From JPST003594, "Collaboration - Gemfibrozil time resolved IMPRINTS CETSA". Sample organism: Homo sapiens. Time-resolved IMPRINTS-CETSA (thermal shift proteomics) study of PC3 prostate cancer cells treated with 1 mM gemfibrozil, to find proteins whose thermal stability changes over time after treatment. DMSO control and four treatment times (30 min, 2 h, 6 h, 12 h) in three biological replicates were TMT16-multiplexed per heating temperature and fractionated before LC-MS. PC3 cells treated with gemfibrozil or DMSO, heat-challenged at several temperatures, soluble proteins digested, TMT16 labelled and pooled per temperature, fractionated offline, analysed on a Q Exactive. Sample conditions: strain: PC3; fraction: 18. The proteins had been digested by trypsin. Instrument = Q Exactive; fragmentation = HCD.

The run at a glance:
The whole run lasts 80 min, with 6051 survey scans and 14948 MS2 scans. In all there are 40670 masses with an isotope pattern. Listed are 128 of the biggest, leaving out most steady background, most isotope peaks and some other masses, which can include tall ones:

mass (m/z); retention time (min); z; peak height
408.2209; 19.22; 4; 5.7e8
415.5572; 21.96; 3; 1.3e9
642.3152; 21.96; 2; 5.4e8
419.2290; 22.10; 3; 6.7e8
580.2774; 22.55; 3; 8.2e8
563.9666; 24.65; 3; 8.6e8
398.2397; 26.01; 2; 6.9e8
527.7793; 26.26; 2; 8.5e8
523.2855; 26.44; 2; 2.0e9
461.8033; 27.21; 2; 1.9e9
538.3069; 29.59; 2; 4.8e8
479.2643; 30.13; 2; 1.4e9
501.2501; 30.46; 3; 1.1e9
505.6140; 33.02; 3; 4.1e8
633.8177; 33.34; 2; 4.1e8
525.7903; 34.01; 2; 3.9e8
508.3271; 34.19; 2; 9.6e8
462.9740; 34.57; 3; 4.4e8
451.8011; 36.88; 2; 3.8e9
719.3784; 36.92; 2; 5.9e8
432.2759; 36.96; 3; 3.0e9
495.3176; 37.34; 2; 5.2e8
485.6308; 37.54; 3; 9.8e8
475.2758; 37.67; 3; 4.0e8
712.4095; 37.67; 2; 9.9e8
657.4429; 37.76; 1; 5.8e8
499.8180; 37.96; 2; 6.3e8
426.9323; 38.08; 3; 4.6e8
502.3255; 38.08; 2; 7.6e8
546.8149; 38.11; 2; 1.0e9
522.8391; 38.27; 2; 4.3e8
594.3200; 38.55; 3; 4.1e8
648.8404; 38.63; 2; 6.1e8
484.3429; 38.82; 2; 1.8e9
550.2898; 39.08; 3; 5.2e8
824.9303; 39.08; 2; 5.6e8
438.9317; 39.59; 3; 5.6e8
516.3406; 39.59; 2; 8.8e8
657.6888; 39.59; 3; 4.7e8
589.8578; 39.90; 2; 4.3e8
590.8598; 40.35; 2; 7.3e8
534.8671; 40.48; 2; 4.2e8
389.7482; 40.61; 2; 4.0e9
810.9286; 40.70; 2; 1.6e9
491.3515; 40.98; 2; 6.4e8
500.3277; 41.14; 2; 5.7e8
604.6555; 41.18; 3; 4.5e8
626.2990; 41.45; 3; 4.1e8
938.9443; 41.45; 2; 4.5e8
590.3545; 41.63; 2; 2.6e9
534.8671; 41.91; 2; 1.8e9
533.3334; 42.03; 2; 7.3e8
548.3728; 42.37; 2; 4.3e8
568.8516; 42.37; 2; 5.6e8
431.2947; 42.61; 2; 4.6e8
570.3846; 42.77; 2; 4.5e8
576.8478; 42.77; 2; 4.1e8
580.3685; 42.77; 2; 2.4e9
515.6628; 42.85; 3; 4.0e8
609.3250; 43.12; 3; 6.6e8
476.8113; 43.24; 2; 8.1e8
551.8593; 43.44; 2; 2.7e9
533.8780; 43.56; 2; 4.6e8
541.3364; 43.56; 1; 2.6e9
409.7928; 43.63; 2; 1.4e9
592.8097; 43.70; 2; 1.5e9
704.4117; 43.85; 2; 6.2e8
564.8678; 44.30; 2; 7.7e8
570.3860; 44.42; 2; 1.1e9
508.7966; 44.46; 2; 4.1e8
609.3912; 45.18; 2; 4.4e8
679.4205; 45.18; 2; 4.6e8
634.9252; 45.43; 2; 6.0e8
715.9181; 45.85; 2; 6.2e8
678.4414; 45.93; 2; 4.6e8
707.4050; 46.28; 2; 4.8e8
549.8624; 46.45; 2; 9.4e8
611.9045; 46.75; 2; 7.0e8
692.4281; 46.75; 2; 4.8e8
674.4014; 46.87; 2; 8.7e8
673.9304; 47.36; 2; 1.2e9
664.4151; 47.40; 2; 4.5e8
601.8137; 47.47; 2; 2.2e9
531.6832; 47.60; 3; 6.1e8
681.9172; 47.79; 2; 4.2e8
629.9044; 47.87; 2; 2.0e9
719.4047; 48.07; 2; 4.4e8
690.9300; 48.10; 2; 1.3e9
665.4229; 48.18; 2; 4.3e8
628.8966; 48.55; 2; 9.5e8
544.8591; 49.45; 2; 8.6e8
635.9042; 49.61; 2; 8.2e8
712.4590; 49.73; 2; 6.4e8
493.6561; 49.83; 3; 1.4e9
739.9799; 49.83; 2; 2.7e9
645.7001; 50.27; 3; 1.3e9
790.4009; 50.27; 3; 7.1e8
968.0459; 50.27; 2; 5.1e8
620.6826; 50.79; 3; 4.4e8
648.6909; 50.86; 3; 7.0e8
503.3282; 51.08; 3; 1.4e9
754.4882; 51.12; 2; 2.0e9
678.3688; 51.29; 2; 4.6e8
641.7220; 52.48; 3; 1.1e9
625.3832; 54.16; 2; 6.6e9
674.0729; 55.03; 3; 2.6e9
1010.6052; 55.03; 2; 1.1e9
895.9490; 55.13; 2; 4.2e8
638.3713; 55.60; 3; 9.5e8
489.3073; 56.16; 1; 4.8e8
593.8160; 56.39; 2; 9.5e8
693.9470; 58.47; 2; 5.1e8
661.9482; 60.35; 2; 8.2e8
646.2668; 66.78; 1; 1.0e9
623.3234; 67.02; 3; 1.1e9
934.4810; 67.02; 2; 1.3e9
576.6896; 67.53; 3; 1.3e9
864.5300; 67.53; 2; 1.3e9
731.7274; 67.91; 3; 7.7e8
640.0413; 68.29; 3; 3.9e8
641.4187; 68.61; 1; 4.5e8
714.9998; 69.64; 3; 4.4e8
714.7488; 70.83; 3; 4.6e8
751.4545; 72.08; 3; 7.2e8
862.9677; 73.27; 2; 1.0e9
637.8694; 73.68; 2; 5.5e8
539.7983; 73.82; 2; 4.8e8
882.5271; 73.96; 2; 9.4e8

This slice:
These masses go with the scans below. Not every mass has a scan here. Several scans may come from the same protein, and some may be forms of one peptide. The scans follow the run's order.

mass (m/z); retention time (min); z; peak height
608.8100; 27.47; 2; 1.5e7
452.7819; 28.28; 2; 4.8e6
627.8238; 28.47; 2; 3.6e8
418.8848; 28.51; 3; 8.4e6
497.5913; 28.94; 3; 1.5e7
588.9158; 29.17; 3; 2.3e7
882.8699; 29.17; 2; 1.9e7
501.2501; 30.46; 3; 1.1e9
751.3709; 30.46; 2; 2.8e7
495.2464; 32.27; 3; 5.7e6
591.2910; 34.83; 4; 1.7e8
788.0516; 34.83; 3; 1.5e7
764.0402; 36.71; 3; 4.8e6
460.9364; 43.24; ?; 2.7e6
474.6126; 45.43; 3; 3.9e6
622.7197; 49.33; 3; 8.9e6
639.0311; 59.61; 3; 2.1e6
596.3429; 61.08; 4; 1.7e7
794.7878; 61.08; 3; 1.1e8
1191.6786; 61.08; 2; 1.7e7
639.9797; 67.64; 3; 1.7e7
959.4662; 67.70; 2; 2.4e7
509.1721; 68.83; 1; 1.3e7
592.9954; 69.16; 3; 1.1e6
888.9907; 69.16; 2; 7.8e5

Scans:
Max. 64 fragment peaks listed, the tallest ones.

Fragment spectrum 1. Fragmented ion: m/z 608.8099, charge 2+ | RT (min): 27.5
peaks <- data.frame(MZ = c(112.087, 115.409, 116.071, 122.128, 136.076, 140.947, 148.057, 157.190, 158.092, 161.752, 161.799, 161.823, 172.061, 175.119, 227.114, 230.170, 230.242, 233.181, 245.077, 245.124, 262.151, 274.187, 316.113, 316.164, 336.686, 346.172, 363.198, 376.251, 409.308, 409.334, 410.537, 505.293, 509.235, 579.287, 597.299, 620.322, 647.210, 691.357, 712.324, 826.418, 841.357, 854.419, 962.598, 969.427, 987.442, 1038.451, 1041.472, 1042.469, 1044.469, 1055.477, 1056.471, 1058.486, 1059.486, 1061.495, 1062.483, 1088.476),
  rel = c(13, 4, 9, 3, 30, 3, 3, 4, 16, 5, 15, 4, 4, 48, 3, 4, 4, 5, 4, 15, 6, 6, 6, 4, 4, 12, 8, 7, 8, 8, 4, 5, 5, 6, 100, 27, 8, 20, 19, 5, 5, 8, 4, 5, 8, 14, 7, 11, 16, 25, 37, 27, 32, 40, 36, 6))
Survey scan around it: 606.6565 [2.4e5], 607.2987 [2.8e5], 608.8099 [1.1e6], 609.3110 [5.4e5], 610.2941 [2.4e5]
Top candidate: (tmtpro)-AEDAYTSR - 99%
From: Clustered mitochondria protein homolog (CLUH, O75153)
Labelled peaks: Imm-R-NH3 = 112.09, Imm-Y = 136.08, y1-NH3 = 158.09, y1 = 175.12, int(ED) = 245.08, y2-NH3 = 245.12, y2 = 262.15, int(EDA) = 316.11, y3-NH3 = 346.17, y3 = 363.20, b1 = 376.25, b2 = 505.29, y4-NH3 = 509.24, y5-H2O = 579.29, y5 = 597.30, b3 = 620.32, b4 = 691.36, y6 = 712.32, b5 = 854.42

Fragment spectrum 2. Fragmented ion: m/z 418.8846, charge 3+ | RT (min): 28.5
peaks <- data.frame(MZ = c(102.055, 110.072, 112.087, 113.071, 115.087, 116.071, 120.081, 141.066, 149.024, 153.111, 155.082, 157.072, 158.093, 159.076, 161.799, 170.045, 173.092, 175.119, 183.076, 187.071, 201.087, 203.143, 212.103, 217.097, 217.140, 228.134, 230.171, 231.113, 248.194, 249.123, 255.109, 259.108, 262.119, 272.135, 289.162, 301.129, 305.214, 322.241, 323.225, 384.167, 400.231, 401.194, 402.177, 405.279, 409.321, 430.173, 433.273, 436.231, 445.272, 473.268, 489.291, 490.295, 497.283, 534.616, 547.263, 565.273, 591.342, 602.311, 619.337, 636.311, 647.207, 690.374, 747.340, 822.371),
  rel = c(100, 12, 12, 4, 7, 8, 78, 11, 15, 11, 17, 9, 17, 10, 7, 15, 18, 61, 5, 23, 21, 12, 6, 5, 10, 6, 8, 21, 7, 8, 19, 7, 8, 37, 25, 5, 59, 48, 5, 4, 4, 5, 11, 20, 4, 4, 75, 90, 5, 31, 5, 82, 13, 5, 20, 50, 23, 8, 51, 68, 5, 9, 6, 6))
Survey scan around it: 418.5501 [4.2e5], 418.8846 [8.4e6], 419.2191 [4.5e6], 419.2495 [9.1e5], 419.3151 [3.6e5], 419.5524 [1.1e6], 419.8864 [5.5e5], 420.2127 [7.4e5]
Top candidate: (tmtpro)-QGEAEFNR - 99%
From: Alpha-actinin-4 (ACTN4, O43707)
Labelled peaks: Imm-E = 102.06, Imm-R-NH3 = 112.09, Imm-F = 120.08, y1-NH3 = 158.09, int(GE-CO) = 159.08, int(EA-CO) = 173.09, y1 = 175.12, int(EA-H2O) = 183.08, int(GE) = 187.07, int(EA) = 201.09, int(FN) = 262.12, y2-NH3 = 272.14, y2 = 289.16, whole tag = 305.21, a1 = 405.28, b1 = 433.27, y3 = 436.23, b2-NH3 = 473.27, b2 = 490.30, y4-H2O = 547.26, y4 = 565.27, a3 = 591.34, b3-NH3 = 602.31, b3 = 619.34, y5 = 636.31, b4 = 690.37, y6-H2O = 747.34, y7 = 822.37

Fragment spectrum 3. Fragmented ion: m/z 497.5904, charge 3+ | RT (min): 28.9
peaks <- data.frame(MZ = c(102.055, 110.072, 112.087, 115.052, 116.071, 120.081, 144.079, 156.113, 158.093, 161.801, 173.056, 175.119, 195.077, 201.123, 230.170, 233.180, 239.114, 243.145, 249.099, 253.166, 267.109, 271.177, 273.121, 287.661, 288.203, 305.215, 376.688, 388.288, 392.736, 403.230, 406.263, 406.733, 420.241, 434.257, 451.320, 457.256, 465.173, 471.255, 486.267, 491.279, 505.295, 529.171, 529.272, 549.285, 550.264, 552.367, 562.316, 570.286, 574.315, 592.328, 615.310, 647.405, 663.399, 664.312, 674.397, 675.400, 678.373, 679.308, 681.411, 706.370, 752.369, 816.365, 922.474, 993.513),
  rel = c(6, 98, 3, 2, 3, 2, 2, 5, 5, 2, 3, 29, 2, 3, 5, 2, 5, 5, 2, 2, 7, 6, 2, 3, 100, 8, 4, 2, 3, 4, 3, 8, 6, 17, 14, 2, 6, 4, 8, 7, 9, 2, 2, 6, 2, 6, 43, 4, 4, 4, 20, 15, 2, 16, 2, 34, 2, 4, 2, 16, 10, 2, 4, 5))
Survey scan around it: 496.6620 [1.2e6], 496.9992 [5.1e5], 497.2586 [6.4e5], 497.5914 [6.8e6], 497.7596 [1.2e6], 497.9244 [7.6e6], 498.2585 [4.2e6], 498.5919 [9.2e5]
Top candidate: (tmtpro)-EAGLHEM(ox)DIR - 99%
From: Filamin-A (FLNA, P21333)
Labelled peaks: Imm-E = 102.06, Imm-H = 110.07, Imm-R-NH3 = 112.09, y1-NH3 = 158.09, y1 = 175.12, int(HE-CO) = 239.11, int(HE-H2O) = 249.10, int(HE) = 267.11, y2-NH3 = 271.18, y2 = 288.20, whole tag = 305.22, y3 = 403.23, a1 = 406.26, b5(2+) = 406.73, b1 = 434.26, b6(2+) = 471.26, y4-CH4SO = 486.27, b2 = 505.30, int(HEM(ox)D) = 529.17, y4 = 550.26, b3 = 562.32, y5-CH4SO = 615.31, a4 = 647.41, b4 = 675.40, y5 = 679.31, y6-CH4SO = 752.37, y6 = 816.37, y8-CH4SO = 922.47, y9-CH4SO = 993.51

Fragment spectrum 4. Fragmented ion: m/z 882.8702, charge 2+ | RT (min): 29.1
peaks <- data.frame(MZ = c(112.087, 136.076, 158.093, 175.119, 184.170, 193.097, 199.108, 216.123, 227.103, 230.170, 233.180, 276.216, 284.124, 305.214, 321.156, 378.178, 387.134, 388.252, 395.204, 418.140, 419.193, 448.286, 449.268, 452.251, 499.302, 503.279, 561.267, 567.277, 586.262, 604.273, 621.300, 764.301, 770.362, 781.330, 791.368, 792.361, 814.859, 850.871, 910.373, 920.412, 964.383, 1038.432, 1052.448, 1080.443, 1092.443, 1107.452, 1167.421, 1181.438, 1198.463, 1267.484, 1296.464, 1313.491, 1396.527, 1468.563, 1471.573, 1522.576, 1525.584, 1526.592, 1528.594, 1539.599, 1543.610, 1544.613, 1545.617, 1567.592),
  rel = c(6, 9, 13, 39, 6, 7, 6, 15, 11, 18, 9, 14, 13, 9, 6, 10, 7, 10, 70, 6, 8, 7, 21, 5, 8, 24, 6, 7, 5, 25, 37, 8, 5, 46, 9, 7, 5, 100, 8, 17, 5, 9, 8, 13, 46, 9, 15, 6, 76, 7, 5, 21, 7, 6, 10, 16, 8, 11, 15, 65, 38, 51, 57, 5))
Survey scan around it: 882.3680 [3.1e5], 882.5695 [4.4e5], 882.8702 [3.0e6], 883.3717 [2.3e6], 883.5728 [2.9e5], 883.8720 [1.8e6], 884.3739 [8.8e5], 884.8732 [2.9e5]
Top candidate: (tmtpro)-M(ox)DC(cam)QEC(cam)PEGYR - 99%
From: Filamin-A (FLNA, P21333)
Labelled peaks: Imm-R-NH3 = 112.09, Imm-Y = 136.08, y1-NH3 = 158.09, y1 = 175.12, int(PEG) = 284.12, whole tag = 305.21, y2-NH3 = 321.16, y3-NH3 = 378.18, int(EC(cam)P) = 387.13, y3 = 395.20, int(C(cam)QE) = 418.14, b1 = 452.25, b2-CH4SO = 503.28, b2 = 567.28, y5-NH3 = 604.27, y5 = 621.30, y6-NH3 = 764.30, y6 = 781.33, b4-CH4SO = 791.37, precursor-CH4SO(2+) = 850.87, y7 = 910.37, b5-CH4SO = 920.41, y8 = 1038.43, b6-CH4SO = 1080.44, y9-NH3 = 1181.44, y9 = 1198.46, y10-NH3 = 1296.46, y10 = 1313.49

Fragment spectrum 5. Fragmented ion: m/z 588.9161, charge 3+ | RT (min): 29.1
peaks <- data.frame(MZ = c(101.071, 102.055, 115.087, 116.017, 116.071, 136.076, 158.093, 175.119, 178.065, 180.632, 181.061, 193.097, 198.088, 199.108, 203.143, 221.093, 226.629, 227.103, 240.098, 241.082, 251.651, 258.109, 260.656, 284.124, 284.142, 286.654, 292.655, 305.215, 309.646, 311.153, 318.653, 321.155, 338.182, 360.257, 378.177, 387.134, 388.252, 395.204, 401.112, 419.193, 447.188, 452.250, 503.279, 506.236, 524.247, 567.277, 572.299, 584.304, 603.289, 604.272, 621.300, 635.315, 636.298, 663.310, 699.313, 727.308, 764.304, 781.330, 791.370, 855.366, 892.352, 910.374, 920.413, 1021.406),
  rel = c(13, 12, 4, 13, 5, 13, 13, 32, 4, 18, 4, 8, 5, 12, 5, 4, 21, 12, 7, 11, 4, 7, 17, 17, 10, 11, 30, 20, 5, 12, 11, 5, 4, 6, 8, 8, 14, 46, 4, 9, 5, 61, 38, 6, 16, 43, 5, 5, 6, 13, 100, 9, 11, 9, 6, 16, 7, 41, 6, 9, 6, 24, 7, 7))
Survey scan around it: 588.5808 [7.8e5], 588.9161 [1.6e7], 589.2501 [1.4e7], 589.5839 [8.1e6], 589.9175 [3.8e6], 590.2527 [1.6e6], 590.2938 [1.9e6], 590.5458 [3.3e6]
Same neutral mass as scan 4, in a different charge state and at about the same time. Shared peaks include scan 4's b1, b2, y1, y3, y5, y6 and y7.
Top candidate: (tmtpro)-M(ox)DC(cam)QEC(cam)PEGYR - 99%
From: Filamin-A (FLNA, P21333)
Labelled peaks: Imm-Q = 101.07, Imm-E = 102.06, Imm-Y = 136.08, y1-NH3 = 158.09, y1 = 175.12, int(GY-CO) = 193.10, int(PE-CO) = 199.11, int(GY) = 221.09, int(PE) = 227.10, int(QE-H2O) = 240.10, int(QE) = 258.11, int(PEG) = 284.12, whole tag = 305.22, y5(2+) = 311.15, y2-NH3 = 321.16, y2 = 338.18, y3-NH3 = 378.18, int(EC(cam)P) = 387.13, y3 = 395.20, int(PEGY) = 447.19, b1 = 452.25, b2-CH4SO = 503.28, y4-H2O = 506.24, y4 = 524.25, b2 = 567.28, y5-H2O = 603.29, y5-NH3 = 604.27, y5 = 621.30, b3-CH4SO = 663.31, a3 = 699.31, b3 = 727.31, y6-NH3 = 764.30, y6 = 781.33, b4-CH4SO = 791.37, b4 = 855.37, y7 = 910.37, b5-CH4SO = 920.41, y8-NH3 = 1021.41

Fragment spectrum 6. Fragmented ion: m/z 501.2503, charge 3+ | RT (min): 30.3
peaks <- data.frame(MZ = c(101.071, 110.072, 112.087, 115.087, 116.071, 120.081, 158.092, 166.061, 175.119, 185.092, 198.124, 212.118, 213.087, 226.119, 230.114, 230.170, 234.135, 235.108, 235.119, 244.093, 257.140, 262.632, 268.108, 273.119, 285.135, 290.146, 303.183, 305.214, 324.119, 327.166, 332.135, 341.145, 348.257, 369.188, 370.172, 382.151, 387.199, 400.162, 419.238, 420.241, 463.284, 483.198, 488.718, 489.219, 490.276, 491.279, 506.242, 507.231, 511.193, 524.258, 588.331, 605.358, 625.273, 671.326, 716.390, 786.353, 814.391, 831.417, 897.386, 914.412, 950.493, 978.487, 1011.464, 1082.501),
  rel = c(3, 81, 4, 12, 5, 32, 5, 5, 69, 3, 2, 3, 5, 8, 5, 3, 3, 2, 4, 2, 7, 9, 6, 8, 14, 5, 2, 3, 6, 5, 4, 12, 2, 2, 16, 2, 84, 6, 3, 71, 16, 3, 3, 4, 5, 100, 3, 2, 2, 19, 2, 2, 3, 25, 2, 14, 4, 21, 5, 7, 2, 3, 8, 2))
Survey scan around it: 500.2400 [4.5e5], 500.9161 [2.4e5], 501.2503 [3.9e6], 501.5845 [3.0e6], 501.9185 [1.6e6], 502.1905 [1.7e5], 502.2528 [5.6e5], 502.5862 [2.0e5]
Top candidate: (tmtpro)-DAPQDFHPDR - 99%
From: Filamin-A (FLNA, P21333)
Labelled peaks: Imm-Q = 101.07, Imm-H = 110.07, Imm-R-NH3 = 112.09, Imm-F = 120.08, y1-NH3 = 158.09, y1 = 175.12, int(PD-CO) = 185.09, int(PQ-CO) = 198.12, int(PD) = 213.09, int(PQ) = 226.12, int(HP) = 235.12, int(QD) = 244.09, int(FH-CO) = 257.14, y4(2+) = 262.63, y2-NH3 = 273.12, int(FH) = 285.14, y2 = 290.15, whole tag = 305.21, int(PQD) = 341.15, y3-H2O = 369.19, y3-NH3 = 370.17, y3 = 387.20, int(DFH) = 400.16, b1 = 420.24, a2 = 463.28, b2 = 491.28, y4-NH3 = 507.23, y4 = 524.26, b3 = 588.33, int(PQDFH) = 625.27, y5 = 671.33, b4 = 716.39, y6 = 786.35, b5-NH3 = 814.39, b5 = 831.42, y7-NH3 = 897.39, y7 = 914.41, a6 = 950.49, b6 = 978.49, y8 = 1011.46, y9 = 1082.50

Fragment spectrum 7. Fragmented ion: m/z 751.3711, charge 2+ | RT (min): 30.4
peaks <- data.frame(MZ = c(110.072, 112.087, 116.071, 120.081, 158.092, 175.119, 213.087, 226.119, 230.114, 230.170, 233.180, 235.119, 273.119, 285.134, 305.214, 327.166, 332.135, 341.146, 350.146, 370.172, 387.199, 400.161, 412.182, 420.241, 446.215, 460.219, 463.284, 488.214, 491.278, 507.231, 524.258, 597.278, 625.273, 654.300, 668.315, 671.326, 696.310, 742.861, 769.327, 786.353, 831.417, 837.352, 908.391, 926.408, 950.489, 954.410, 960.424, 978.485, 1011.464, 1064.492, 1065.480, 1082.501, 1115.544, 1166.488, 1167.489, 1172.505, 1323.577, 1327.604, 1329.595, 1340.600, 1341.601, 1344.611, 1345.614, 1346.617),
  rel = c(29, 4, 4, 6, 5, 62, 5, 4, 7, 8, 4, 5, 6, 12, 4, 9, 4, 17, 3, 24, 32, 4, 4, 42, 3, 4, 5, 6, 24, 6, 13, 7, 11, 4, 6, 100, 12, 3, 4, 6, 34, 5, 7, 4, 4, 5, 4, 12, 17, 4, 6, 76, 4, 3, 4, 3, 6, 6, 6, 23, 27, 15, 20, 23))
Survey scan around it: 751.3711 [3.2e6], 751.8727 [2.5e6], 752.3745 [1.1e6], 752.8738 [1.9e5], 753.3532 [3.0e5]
The same neutral mass as scan 6, in a different charge state and at about the same time. Shared peaks include that scan's b6, y1, y3, y4, y5, y6, y8 and y9.
Top candidate: (tmtpro)-DAPQDFHPDR - 99%
From: Filamin-A (FLNA, P21333)
Labelled peaks: Imm-H = 110.07, Imm-R-NH3 = 112.09, Imm-F = 120.08, y1-NH3 = 158.09, y1 = 175.12, int(PD) = 213.09, int(PQ) = 226.12, int(HP) = 235.12, y2-NH3 = 273.12, int(FH) = 285.13, whole tag = 305.21, int(PQD) = 341.15, int(HPD) = 350.15, y3-NH3 = 370.17, y3 = 387.20, int(DFH) = 400.16, int(APQD) = 412.18, b1 = 420.24, a2 = 463.28, int(PQDF) = 488.21, b2 = 491.28, y4-NH3 = 507.23, y4 = 524.26, int(PQDFH) = 625.27, y5-NH3 = 654.30, y5 = 671.33, precursor-NH3(2+) = 742.86, y6-NH3 = 769.33, y6 = 786.35, b5 = 831.42, a6 = 950.49, b6 = 978.49, y8 = 1011.46, y9-H2O = 1064.49, y9-NH3 = 1065.48, y9 = 1082.50, b7 = 1115.54

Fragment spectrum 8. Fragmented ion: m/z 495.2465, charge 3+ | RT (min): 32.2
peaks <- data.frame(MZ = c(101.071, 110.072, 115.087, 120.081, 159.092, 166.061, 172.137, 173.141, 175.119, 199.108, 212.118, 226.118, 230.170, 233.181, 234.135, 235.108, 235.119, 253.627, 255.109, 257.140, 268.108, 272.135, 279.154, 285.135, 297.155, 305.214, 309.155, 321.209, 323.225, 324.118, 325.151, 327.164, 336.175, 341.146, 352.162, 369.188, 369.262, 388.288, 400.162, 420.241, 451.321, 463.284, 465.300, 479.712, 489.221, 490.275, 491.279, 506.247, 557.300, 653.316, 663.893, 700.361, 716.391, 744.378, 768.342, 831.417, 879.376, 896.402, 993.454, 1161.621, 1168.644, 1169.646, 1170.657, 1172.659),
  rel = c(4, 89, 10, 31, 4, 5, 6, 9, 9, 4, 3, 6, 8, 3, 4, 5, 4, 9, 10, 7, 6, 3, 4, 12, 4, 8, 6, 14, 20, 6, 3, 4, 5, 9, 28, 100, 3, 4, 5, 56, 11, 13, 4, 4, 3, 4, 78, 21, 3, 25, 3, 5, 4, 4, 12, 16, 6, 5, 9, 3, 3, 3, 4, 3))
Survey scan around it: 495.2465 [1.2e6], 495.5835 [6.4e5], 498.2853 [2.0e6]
Compared with scan 7, the neutral mass is about 18.01 Da lighter. Recurring here: scan 7's b1, b2, b5 and y1. Shifted by that mass: that scan's y3 to 369.19, y4 to 506.25, y5 to 653.32, y6 to 768.34, y8 to 993.45.
Top candidate: (tmtpro)-DAPQDFHPD(-h2o)R - 90%
From: Filamin-A (FLNA, P21333)
Labelled peaks: Imm-Q = 101.07, Imm-H = 110.07, Imm-F = 120.08, y1 = 175.12, int(PQ) = 226.12, int(HP) = 235.12, y4(2+) = 253.63, y2-NH3 = 255.11, int(FH-CO) = 257.14, y2 = 272.14, int(FH) = 285.14, int(APQ) = 297.16, whole tag = 305.21, y5(2+) = 327.16, int(PQD) = 341.15, y3-NH3 = 352.16, y3 = 369.19, int(DFH) = 400.16, b1 = 420.24, a2 = 463.28, y4-NH3 = 489.22, b2 = 491.28, y4 = 506.25, y5 = 653.32, b4 = 716.39, y6 = 768.34, b5 = 831.42, y7-NH3 = 879.38, y7 = 896.40, y8 = 993.45

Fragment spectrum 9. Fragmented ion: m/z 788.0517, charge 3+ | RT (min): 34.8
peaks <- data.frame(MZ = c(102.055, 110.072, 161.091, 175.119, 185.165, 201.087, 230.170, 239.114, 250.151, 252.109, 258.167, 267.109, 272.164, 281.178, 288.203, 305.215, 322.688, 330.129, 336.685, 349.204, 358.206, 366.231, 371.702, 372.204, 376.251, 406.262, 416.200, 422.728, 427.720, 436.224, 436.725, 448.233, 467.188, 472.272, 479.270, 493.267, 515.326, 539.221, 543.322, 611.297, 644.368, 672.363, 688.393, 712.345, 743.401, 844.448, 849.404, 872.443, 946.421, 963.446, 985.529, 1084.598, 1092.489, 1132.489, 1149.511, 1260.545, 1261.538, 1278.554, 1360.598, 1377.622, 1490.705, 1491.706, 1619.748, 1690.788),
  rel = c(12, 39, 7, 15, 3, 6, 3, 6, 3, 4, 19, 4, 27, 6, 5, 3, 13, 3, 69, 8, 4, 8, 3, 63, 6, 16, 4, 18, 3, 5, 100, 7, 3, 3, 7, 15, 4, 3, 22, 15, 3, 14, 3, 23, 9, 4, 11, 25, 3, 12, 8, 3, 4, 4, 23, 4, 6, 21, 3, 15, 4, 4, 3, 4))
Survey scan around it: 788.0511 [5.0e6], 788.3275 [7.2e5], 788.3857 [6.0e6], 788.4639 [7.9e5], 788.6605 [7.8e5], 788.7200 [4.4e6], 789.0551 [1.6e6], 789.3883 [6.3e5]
Top candidate: (tmtpro)-THEAEIVEGENHTYC(cam)IR - 99%
From: Filamin-A (FLNA, P21333)
Labelled peaks: Imm-E = 102.06, Imm-H = 110.07, y1 = 175.12, int(EA) = 201.09, int(HT) = 239.11, int(NH) = 252.11, int(HE) = 267.11, b2(2+) = 272.16, y2 = 288.20, whole tag = 305.22, int(EAE) = 330.13, b3(2+) = 336.69, b4(2+) = 372.20, b1 = 406.26, y6-H2O(2+) = 416.20, b5-H2O(2+) = 427.72, b5(2+) = 436.73, y3 = 448.23, int(HEAE) = 467.19, b6(2+) = 493.27, a2 = 515.33, b2 = 543.32, y4 = 611.30, a3 = 644.37, b3 = 672.36, y5 = 712.35, b4 = 743.40, a5 = 844.45, y6 = 849.40, b5 = 872.44, y7-NH3 = 946.42, y7 = 963.45, b6 = 985.53, b7 = 1084.60, y8 = 1092.49, y9-NH3 = 1132.49, y9 = 1149.51, y10-H2O = 1260.55, y10-NH3 = 1261.54, y10 = 1278.55, y11-NH3 = 1360.60, y11 = 1377.62, y12 = 1490.71, y12 M+1 = 1491.71, y13 = 1619.75, y14 = 1690.79

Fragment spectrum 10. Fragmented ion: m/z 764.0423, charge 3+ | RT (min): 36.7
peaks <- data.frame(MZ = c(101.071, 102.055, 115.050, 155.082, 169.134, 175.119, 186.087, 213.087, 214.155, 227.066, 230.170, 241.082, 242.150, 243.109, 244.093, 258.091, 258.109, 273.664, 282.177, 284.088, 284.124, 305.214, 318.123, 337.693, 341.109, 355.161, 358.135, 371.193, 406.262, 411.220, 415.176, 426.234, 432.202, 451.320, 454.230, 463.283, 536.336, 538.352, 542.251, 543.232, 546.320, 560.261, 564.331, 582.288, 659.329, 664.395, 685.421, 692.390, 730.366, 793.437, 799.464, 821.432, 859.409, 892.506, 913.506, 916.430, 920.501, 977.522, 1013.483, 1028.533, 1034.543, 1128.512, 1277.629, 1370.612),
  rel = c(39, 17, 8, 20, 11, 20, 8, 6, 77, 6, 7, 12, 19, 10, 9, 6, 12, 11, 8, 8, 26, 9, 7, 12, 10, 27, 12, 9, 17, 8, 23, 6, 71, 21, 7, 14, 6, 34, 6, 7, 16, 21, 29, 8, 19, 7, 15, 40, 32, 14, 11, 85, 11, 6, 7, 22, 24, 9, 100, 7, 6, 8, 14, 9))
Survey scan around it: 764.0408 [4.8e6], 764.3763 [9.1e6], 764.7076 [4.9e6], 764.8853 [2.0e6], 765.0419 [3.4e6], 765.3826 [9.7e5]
Top candidate: (tmtpro)-TGTQEVGGQDPGEAVQPC(cam)R - 99%
From: Opioid growth factor receptor (OGFR, Q9NZT2)
Labelled peaks: Imm-Q = 101.07, Imm-E = 102.06, int(GG) = 115.05, int(PG) = 155.08, y1 = 175.12, int(GQ) = 186.09, int(DP) = 213.09, int(GGQ) = 243.11, int(QD) = 244.09, int(PC(cam)) = 258.09, int(QE) = 258.11, int(PGE) = 284.12, whole tag = 305.21, y2-NH3 = 318.12, int(PGEA) = 355.16, int(GGQD) = 358.14, b1 = 406.26, y3-NH3 = 415.18, y3 = 432.20, int(PGEAV) = 454.23, b2 = 463.28, a3 = 536.34, y4-H2O = 542.25, y4-NH3 = 543.23, b3-H2O = 546.32, y4 = 560.26, b3 = 564.33, int(PGEAVQ) = 582.29, y5 = 659.33, a4 = 664.40, b4 = 692.39, y6 = 730.37, a5 = 793.44, b5 = 821.43, y7 = 859.41, a6 = 892.51, y8 = 916.43, b6 = 920.50, b7 = 977.52, y9 = 1013.48, b8 = 1034.54, y10 = 1128.51, b10 = 1277.63, y13 = 1370.61

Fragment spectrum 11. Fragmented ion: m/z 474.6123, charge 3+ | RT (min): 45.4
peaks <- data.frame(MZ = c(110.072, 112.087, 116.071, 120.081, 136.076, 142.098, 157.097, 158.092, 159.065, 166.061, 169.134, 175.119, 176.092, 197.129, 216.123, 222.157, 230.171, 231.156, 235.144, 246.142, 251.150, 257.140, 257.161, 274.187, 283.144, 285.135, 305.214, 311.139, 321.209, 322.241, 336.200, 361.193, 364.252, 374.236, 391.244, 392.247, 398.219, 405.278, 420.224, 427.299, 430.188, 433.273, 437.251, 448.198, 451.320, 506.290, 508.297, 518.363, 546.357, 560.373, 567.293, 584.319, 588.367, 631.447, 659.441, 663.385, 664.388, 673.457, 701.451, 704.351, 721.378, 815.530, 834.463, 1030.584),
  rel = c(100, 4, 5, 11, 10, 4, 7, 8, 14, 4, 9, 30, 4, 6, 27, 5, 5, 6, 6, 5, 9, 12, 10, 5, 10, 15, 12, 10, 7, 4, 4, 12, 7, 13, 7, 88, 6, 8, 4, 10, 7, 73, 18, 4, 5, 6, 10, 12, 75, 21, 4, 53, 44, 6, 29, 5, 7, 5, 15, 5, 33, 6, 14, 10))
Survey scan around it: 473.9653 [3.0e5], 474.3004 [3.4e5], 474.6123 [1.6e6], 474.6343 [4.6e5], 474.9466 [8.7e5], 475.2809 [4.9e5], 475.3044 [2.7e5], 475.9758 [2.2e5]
Top candidate: (tmtpro)-SPVLHFYVR - 99%
From: Phosphoribosylformylglycinamidine synthase (PFAS, O15067)
Labelled peaks: Imm-H = 110.07, Imm-R-NH3 = 112.09, Imm-F = 120.08, Imm-Y = 136.08, y1-NH3 = 158.09, int(PV-CO) = 169.13, y1 = 175.12, int(PV) = 197.13, int(LH) = 251.15, int(HF-CO) = 257.14, y2-NH3 = 257.16, y2 = 274.19, int(FY-CO) = 283.14, int(HF) = 285.14, whole tag = 305.21, int(FY) = 311.14, y5(2+) = 361.19, a1 = 364.25, b1 = 392.25, int(LHF) = 398.22, y3-NH3 = 420.22, y3 = 437.25, int(HFY) = 448.20, a3 = 560.37, y4-NH3 = 567.29, y4 = 584.32, b3 = 588.37, a4 = 673.46, b4 = 701.45, y5-NH3 = 704.35, y5 = 721.38, y6 = 834.46, y8 = 1030.58

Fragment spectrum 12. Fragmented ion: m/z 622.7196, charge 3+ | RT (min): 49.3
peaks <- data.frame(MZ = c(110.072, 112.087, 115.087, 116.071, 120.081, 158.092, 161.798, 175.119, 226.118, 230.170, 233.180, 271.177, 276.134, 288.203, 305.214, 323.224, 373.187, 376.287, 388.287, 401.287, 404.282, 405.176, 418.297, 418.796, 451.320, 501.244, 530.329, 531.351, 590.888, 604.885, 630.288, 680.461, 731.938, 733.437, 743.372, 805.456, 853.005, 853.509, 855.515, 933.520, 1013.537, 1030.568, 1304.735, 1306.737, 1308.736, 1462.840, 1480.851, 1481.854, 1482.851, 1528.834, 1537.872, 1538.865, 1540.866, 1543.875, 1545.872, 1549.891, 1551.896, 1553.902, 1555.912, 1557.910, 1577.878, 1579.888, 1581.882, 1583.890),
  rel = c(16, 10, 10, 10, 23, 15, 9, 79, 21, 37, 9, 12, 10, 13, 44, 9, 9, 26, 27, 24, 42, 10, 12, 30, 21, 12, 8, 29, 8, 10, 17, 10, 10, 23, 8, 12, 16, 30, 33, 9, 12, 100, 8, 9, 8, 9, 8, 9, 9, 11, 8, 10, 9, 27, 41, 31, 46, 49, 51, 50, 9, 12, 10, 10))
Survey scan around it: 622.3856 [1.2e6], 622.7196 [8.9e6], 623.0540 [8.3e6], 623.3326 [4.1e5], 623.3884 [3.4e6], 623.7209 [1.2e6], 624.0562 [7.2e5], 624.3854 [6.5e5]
Top candidate: (tmtpro)-VK(tmtpro)PQFQEILR - 99%
From: RAB11-binding protein RELCH (RELCH, Q9P260)
Labelled peaks: Imm-R-NH3 = 112.09, Imm-F = 120.08, y1-NH3 = 158.09, y1 = 175.12, y2-NH3 = 271.18, y2 = 288.20, whole tag = 305.21, int(PQF) = 373.19, a1 = 376.29, y3 = 401.29, b1 = 404.28, int(FQE) = 405.18, b2(2+) = 418.80, int(PQFQ) = 501.24, y4 = 530.33, b4(2+) = 531.35, b5(2+) = 604.89, int(PQFQE) = 630.29, y9(2+) = 731.94, b7(2+) = 733.44, int(PQFQEI) = 743.37, y6 = 805.46, y7 = 933.52, y8-NH3 = 1013.54, y8 = 1030.57

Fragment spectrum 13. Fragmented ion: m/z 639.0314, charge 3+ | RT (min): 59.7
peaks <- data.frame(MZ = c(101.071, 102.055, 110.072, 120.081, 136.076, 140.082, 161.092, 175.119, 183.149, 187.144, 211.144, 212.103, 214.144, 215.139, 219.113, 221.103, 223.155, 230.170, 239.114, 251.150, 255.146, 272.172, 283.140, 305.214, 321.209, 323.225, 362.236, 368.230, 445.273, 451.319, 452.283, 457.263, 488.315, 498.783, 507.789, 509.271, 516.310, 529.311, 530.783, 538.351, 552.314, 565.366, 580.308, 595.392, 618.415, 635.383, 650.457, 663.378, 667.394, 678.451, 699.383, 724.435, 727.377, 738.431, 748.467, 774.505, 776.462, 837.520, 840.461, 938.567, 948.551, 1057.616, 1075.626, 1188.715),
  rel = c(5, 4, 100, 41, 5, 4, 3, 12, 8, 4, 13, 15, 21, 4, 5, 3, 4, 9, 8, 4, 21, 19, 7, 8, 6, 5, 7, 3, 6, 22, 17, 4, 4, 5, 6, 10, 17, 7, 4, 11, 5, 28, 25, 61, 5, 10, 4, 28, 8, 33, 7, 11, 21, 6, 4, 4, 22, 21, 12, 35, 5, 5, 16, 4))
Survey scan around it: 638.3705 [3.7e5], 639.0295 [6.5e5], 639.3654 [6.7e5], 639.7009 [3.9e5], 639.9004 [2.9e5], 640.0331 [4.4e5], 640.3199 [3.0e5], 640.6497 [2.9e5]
Top candidate: (tmtpro)-GM(ox)AFLHTLEPLIPR - 99%
From: Scaffold protein ILK (ILK, Q13418)
Labelled peaks: Imm-E = 102.06, Imm-H = 110.07, Imm-F = 120.08, y1 = 175.12, int(PL-CO) = 183.15, int(TL-CO) = 187.14, int(PL) = 211.14, int(TL) = 215.14, int(AF) = 219.11, int(HT-H2O) = 221.10, int(LH-CO) = 223.16, int(HT) = 239.11, int(LH) = 251.15, y2-NH3 = 255.15, y2 = 272.17, whole tag = 305.21, b1 = 362.24, y3-NH3 = 368.23, b2-CH4SO = 445.27, b2 = 509.27, b3-CH4SO = 516.31, y9-H2O(2+) = 529.31, b7-H2O(2+) = 530.78, a3 = 552.31, b3 = 580.31, y5 = 595.39, b4-CH4SO = 663.38, a4 = 699.38, y6 = 724.44, b4 = 727.38, b5-CH4SO = 776.46, y7 = 837.52, b5 = 840.46, y8 = 938.57, y9-H2O = 1057.62, y9 = 1075.63, y10 = 1188.72

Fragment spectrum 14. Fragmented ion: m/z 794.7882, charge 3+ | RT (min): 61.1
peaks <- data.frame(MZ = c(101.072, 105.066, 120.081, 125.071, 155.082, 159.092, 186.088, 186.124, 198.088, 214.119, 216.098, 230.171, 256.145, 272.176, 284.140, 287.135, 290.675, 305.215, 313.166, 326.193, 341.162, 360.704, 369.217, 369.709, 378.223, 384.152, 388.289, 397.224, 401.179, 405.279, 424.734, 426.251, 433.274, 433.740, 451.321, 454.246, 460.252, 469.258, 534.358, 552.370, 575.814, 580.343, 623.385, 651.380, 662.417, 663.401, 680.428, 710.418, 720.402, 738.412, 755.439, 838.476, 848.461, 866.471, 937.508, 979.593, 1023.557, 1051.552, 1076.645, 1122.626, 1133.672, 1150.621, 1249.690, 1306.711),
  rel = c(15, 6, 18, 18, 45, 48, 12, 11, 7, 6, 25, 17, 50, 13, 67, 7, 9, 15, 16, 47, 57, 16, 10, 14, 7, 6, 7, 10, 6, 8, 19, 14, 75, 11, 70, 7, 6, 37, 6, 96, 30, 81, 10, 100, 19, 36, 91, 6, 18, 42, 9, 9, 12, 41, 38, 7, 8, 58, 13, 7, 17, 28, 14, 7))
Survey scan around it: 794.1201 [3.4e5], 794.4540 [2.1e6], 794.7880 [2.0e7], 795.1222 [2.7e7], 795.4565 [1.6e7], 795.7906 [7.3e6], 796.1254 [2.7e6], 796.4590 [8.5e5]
Top candidate: (tmtpro)-QFASQANVVGPWIQTK(tmtpro) - 99%
From: Alpha-actinin-4 (ACTN4, O43707)
Labelled peaks: Imm-Q = 101.07, Imm-F = 120.08, int(GP) = 155.08, Imm-W = 159.09, int(AN) = 186.09, int(NV-CO) = 186.12, int(SQ-H2O) = 198.09, int(NV) = 214.12, int(SQ) = 216.10, int(PW-CO) = 256.15, int(PW) = 284.14, int(ASQ) = 287.14, whole tag = 305.22, int(GPW) = 341.16, int(PWI) = 397.22, int(SQAN) = 401.18, a1 = 405.28, b1 = 433.27, y1 = 451.32, int(GPWI) = 454.25, y2-H2O = 534.36, y2 = 552.37, b2 = 580.34, a3 = 623.39, b3 = 651.38, y3-H2O = 662.42, y3-NH3 = 663.40, y3 = 680.43, a4 = 710.42, b4-H2O = 720.40, b4 = 738.41, a5 = 838.48, b5-H2O = 848.46, b5 = 866.47, b6 = 937.51, y5 = 979.59, a7 = 1023.56, b7 = 1051.55, y6 = 1076.65, a8 = 1122.63, y7 = 1133.67, b8 = 1150.62, b9 = 1249.69, b10 = 1306.71

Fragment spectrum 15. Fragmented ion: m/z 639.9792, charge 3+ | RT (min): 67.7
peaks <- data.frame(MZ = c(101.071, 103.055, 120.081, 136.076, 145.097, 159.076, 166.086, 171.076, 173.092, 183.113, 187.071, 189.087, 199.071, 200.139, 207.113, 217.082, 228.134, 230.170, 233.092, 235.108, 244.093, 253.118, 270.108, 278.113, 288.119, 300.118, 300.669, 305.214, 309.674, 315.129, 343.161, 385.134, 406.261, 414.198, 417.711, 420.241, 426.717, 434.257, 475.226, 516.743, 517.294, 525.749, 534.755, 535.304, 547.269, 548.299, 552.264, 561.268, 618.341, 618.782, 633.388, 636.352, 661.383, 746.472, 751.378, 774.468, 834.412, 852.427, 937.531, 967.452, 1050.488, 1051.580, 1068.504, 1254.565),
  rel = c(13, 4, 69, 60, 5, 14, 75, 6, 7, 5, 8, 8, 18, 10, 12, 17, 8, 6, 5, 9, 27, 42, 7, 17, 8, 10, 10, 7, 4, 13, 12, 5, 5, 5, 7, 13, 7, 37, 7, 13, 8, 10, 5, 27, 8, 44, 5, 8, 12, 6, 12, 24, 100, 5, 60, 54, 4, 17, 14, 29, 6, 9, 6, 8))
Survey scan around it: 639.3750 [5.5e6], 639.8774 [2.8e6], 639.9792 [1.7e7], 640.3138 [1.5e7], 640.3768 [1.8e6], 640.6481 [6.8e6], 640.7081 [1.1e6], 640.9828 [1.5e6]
Top candidate: (tmtpro)-ETTDTDTADQVIASF - 99%
From: Alpha-actinin-4 (ACTN4, O43707)
Labelled peaks: Imm-Q = 101.07, Imm-F = 120.08, int(TA-CO) = 145.10, int(AS) = 159.08, y1 = 166.09, int(TA) = 173.09, int(AD) = 187.07, int(TD-CO) = 189.09, int(TD-H2O) = 199.07, int(QV-CO) = 200.14, int(TD) = 217.08, int(QV) = 228.13, y2-H2O = 235.11, int(DQ) = 244.09, y2 = 253.12, int(DTA-H2O) = 270.11, int(DTA) = 288.12, whole tag = 305.21, int(ADQ) = 315.13, int(DQV) = 343.16, a1 = 406.26, int(ADQV) = 414.20, b1 = 434.26, b2-H2O = 517.29, b2 = 535.30, b3-H2O = 618.34, b3 = 636.35, b4 = 751.38, b5-H2O = 834.41, b5 = 852.43, b6 = 967.45, b7-H2O = 1050.49, b7 = 1068.50, b9 = 1254.57

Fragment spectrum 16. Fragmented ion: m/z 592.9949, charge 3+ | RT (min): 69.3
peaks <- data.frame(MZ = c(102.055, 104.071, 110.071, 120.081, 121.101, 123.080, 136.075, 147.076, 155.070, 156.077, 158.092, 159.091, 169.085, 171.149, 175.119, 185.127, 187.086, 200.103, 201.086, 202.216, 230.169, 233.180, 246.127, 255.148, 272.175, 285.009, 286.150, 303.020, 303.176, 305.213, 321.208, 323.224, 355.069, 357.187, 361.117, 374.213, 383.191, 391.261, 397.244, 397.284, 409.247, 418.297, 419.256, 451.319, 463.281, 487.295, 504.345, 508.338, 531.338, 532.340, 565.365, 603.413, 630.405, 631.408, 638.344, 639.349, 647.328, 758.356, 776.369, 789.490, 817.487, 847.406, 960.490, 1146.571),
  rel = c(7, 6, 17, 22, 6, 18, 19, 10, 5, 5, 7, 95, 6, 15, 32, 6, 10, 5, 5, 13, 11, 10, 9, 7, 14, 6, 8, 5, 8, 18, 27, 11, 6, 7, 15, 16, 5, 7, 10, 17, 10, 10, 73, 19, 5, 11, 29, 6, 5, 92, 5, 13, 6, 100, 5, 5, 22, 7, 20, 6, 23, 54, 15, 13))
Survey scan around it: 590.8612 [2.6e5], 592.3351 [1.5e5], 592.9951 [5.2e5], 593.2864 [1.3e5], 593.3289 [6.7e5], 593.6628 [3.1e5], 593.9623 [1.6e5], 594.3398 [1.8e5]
Top candidate: (tmtpro)-NIVWIAEC(cam)IAQR - 99%
From: V-type proton ATPase subunit d 1 (ATP6V0D1, P61421)
Labelled peaks: Imm-E = 102.06, y1-NH3 = 158.09, Imm-W = 159.09, y1 = 175.12, int(IA) = 185.13, int(AQ) = 200.10, int(AE) = 201.09, y2-NH3 = 286.15, y2 = 303.18, whole tag = 305.21, y3-NH3 = 357.19, int(AEC(cam)) = 361.12, y3 = 374.21, a1 = 391.26, b1 = 419.26, y4 = 487.30, a2 = 504.35, b2 = 532.34, a3 = 603.41, b3 = 631.41, y5 = 647.33, y6-H2O = 758.36, y6 = 776.37, a4 = 789.49, b4 = 817.49, y7 = 847.41, y8 = 960.49, y9 = 1146.57

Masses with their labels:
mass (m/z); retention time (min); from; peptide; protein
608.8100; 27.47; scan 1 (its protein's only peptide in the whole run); (tmtpro)-AEDAYTSR; CLUH (rests on one peptide)
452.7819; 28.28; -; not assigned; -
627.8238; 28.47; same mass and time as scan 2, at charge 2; (tmtpro)-QGEAEFNR; ACTN4
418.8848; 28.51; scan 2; (tmtpro)-QGEAEFNR; ACTN4
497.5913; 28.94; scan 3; (tmtpro)-EAGLHEM(ox)DIR; FLNA
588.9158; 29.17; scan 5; (tmtpro)-M(ox)DC(cam)QEC(cam)PEGYR; FLNA
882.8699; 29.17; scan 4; (tmtpro)-M(ox)DC(cam)QEC(cam)PEGYR; FLNA
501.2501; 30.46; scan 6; (tmtpro)-DAPQDFHPDR; FLNA
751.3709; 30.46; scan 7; (tmtpro)-DAPQDFHPDR; FLNA
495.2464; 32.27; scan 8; (tmtpro)-DAPQDFHPD(-h2o)R; FLNA
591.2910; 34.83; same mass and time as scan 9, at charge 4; (tmtpro)-THEAEIVEGENHTYC(cam)IR; FLNA
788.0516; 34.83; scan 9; (tmtpro)-THEAEIVEGENHTYC(cam)IR; FLNA
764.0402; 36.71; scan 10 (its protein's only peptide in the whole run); (tmtpro)-TGTQEVGGQDPGEAVQPC(cam)R; OGFR (rests on one peptide)
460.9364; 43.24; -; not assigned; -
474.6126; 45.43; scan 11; (tmtpro)-SPVLHFYVR; PFAS
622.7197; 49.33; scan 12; (tmtpro)-VK(tmtpro)PQFQEILR; RELCH
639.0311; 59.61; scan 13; (tmtpro)-GM(ox)AFLHTLEPLIPR; ILK
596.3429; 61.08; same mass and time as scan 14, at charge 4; (tmtpro)-QFASQANVVGPWIQTK(tmtpro); ACTN4
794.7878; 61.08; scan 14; (tmtpro)-QFASQANVVGPWIQTK(tmtpro); ACTN4
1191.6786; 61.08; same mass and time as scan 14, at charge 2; (tmtpro)-QFASQANVVGPWIQTK(tmtpro); ACTN4
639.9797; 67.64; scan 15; (tmtpro)-ETTDTDTADQVIASF; ACTN4
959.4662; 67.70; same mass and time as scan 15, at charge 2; (tmtpro)-ETTDTDTADQVIASF; ACTN4
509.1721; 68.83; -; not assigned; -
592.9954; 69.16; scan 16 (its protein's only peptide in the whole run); (tmtpro)-NIVWIAEC(cam)IAQR; ATP6V0D1 (rests on one peptide)
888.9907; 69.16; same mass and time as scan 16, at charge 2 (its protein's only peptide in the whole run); (tmtpro)-NIVWIAEC(cam)IAQR; ATP6V0D1 (rests on one peptide)

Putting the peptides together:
- Scans 2, 14 and 15: 3 peptides of Alpha-actinin-4 (ACTN4, O43707). These scans cover residues 653-668, 806-813 and 838-852 of its 911 residues.
- Scans 3, 4, 5, 6, 7, 8 and 9: 4 peptides of Filamin-A (FLNA, P21333). These scans cover residues 665-674, 1836-1845, 2185-2201 and 2474-2484 of its 2647 residues.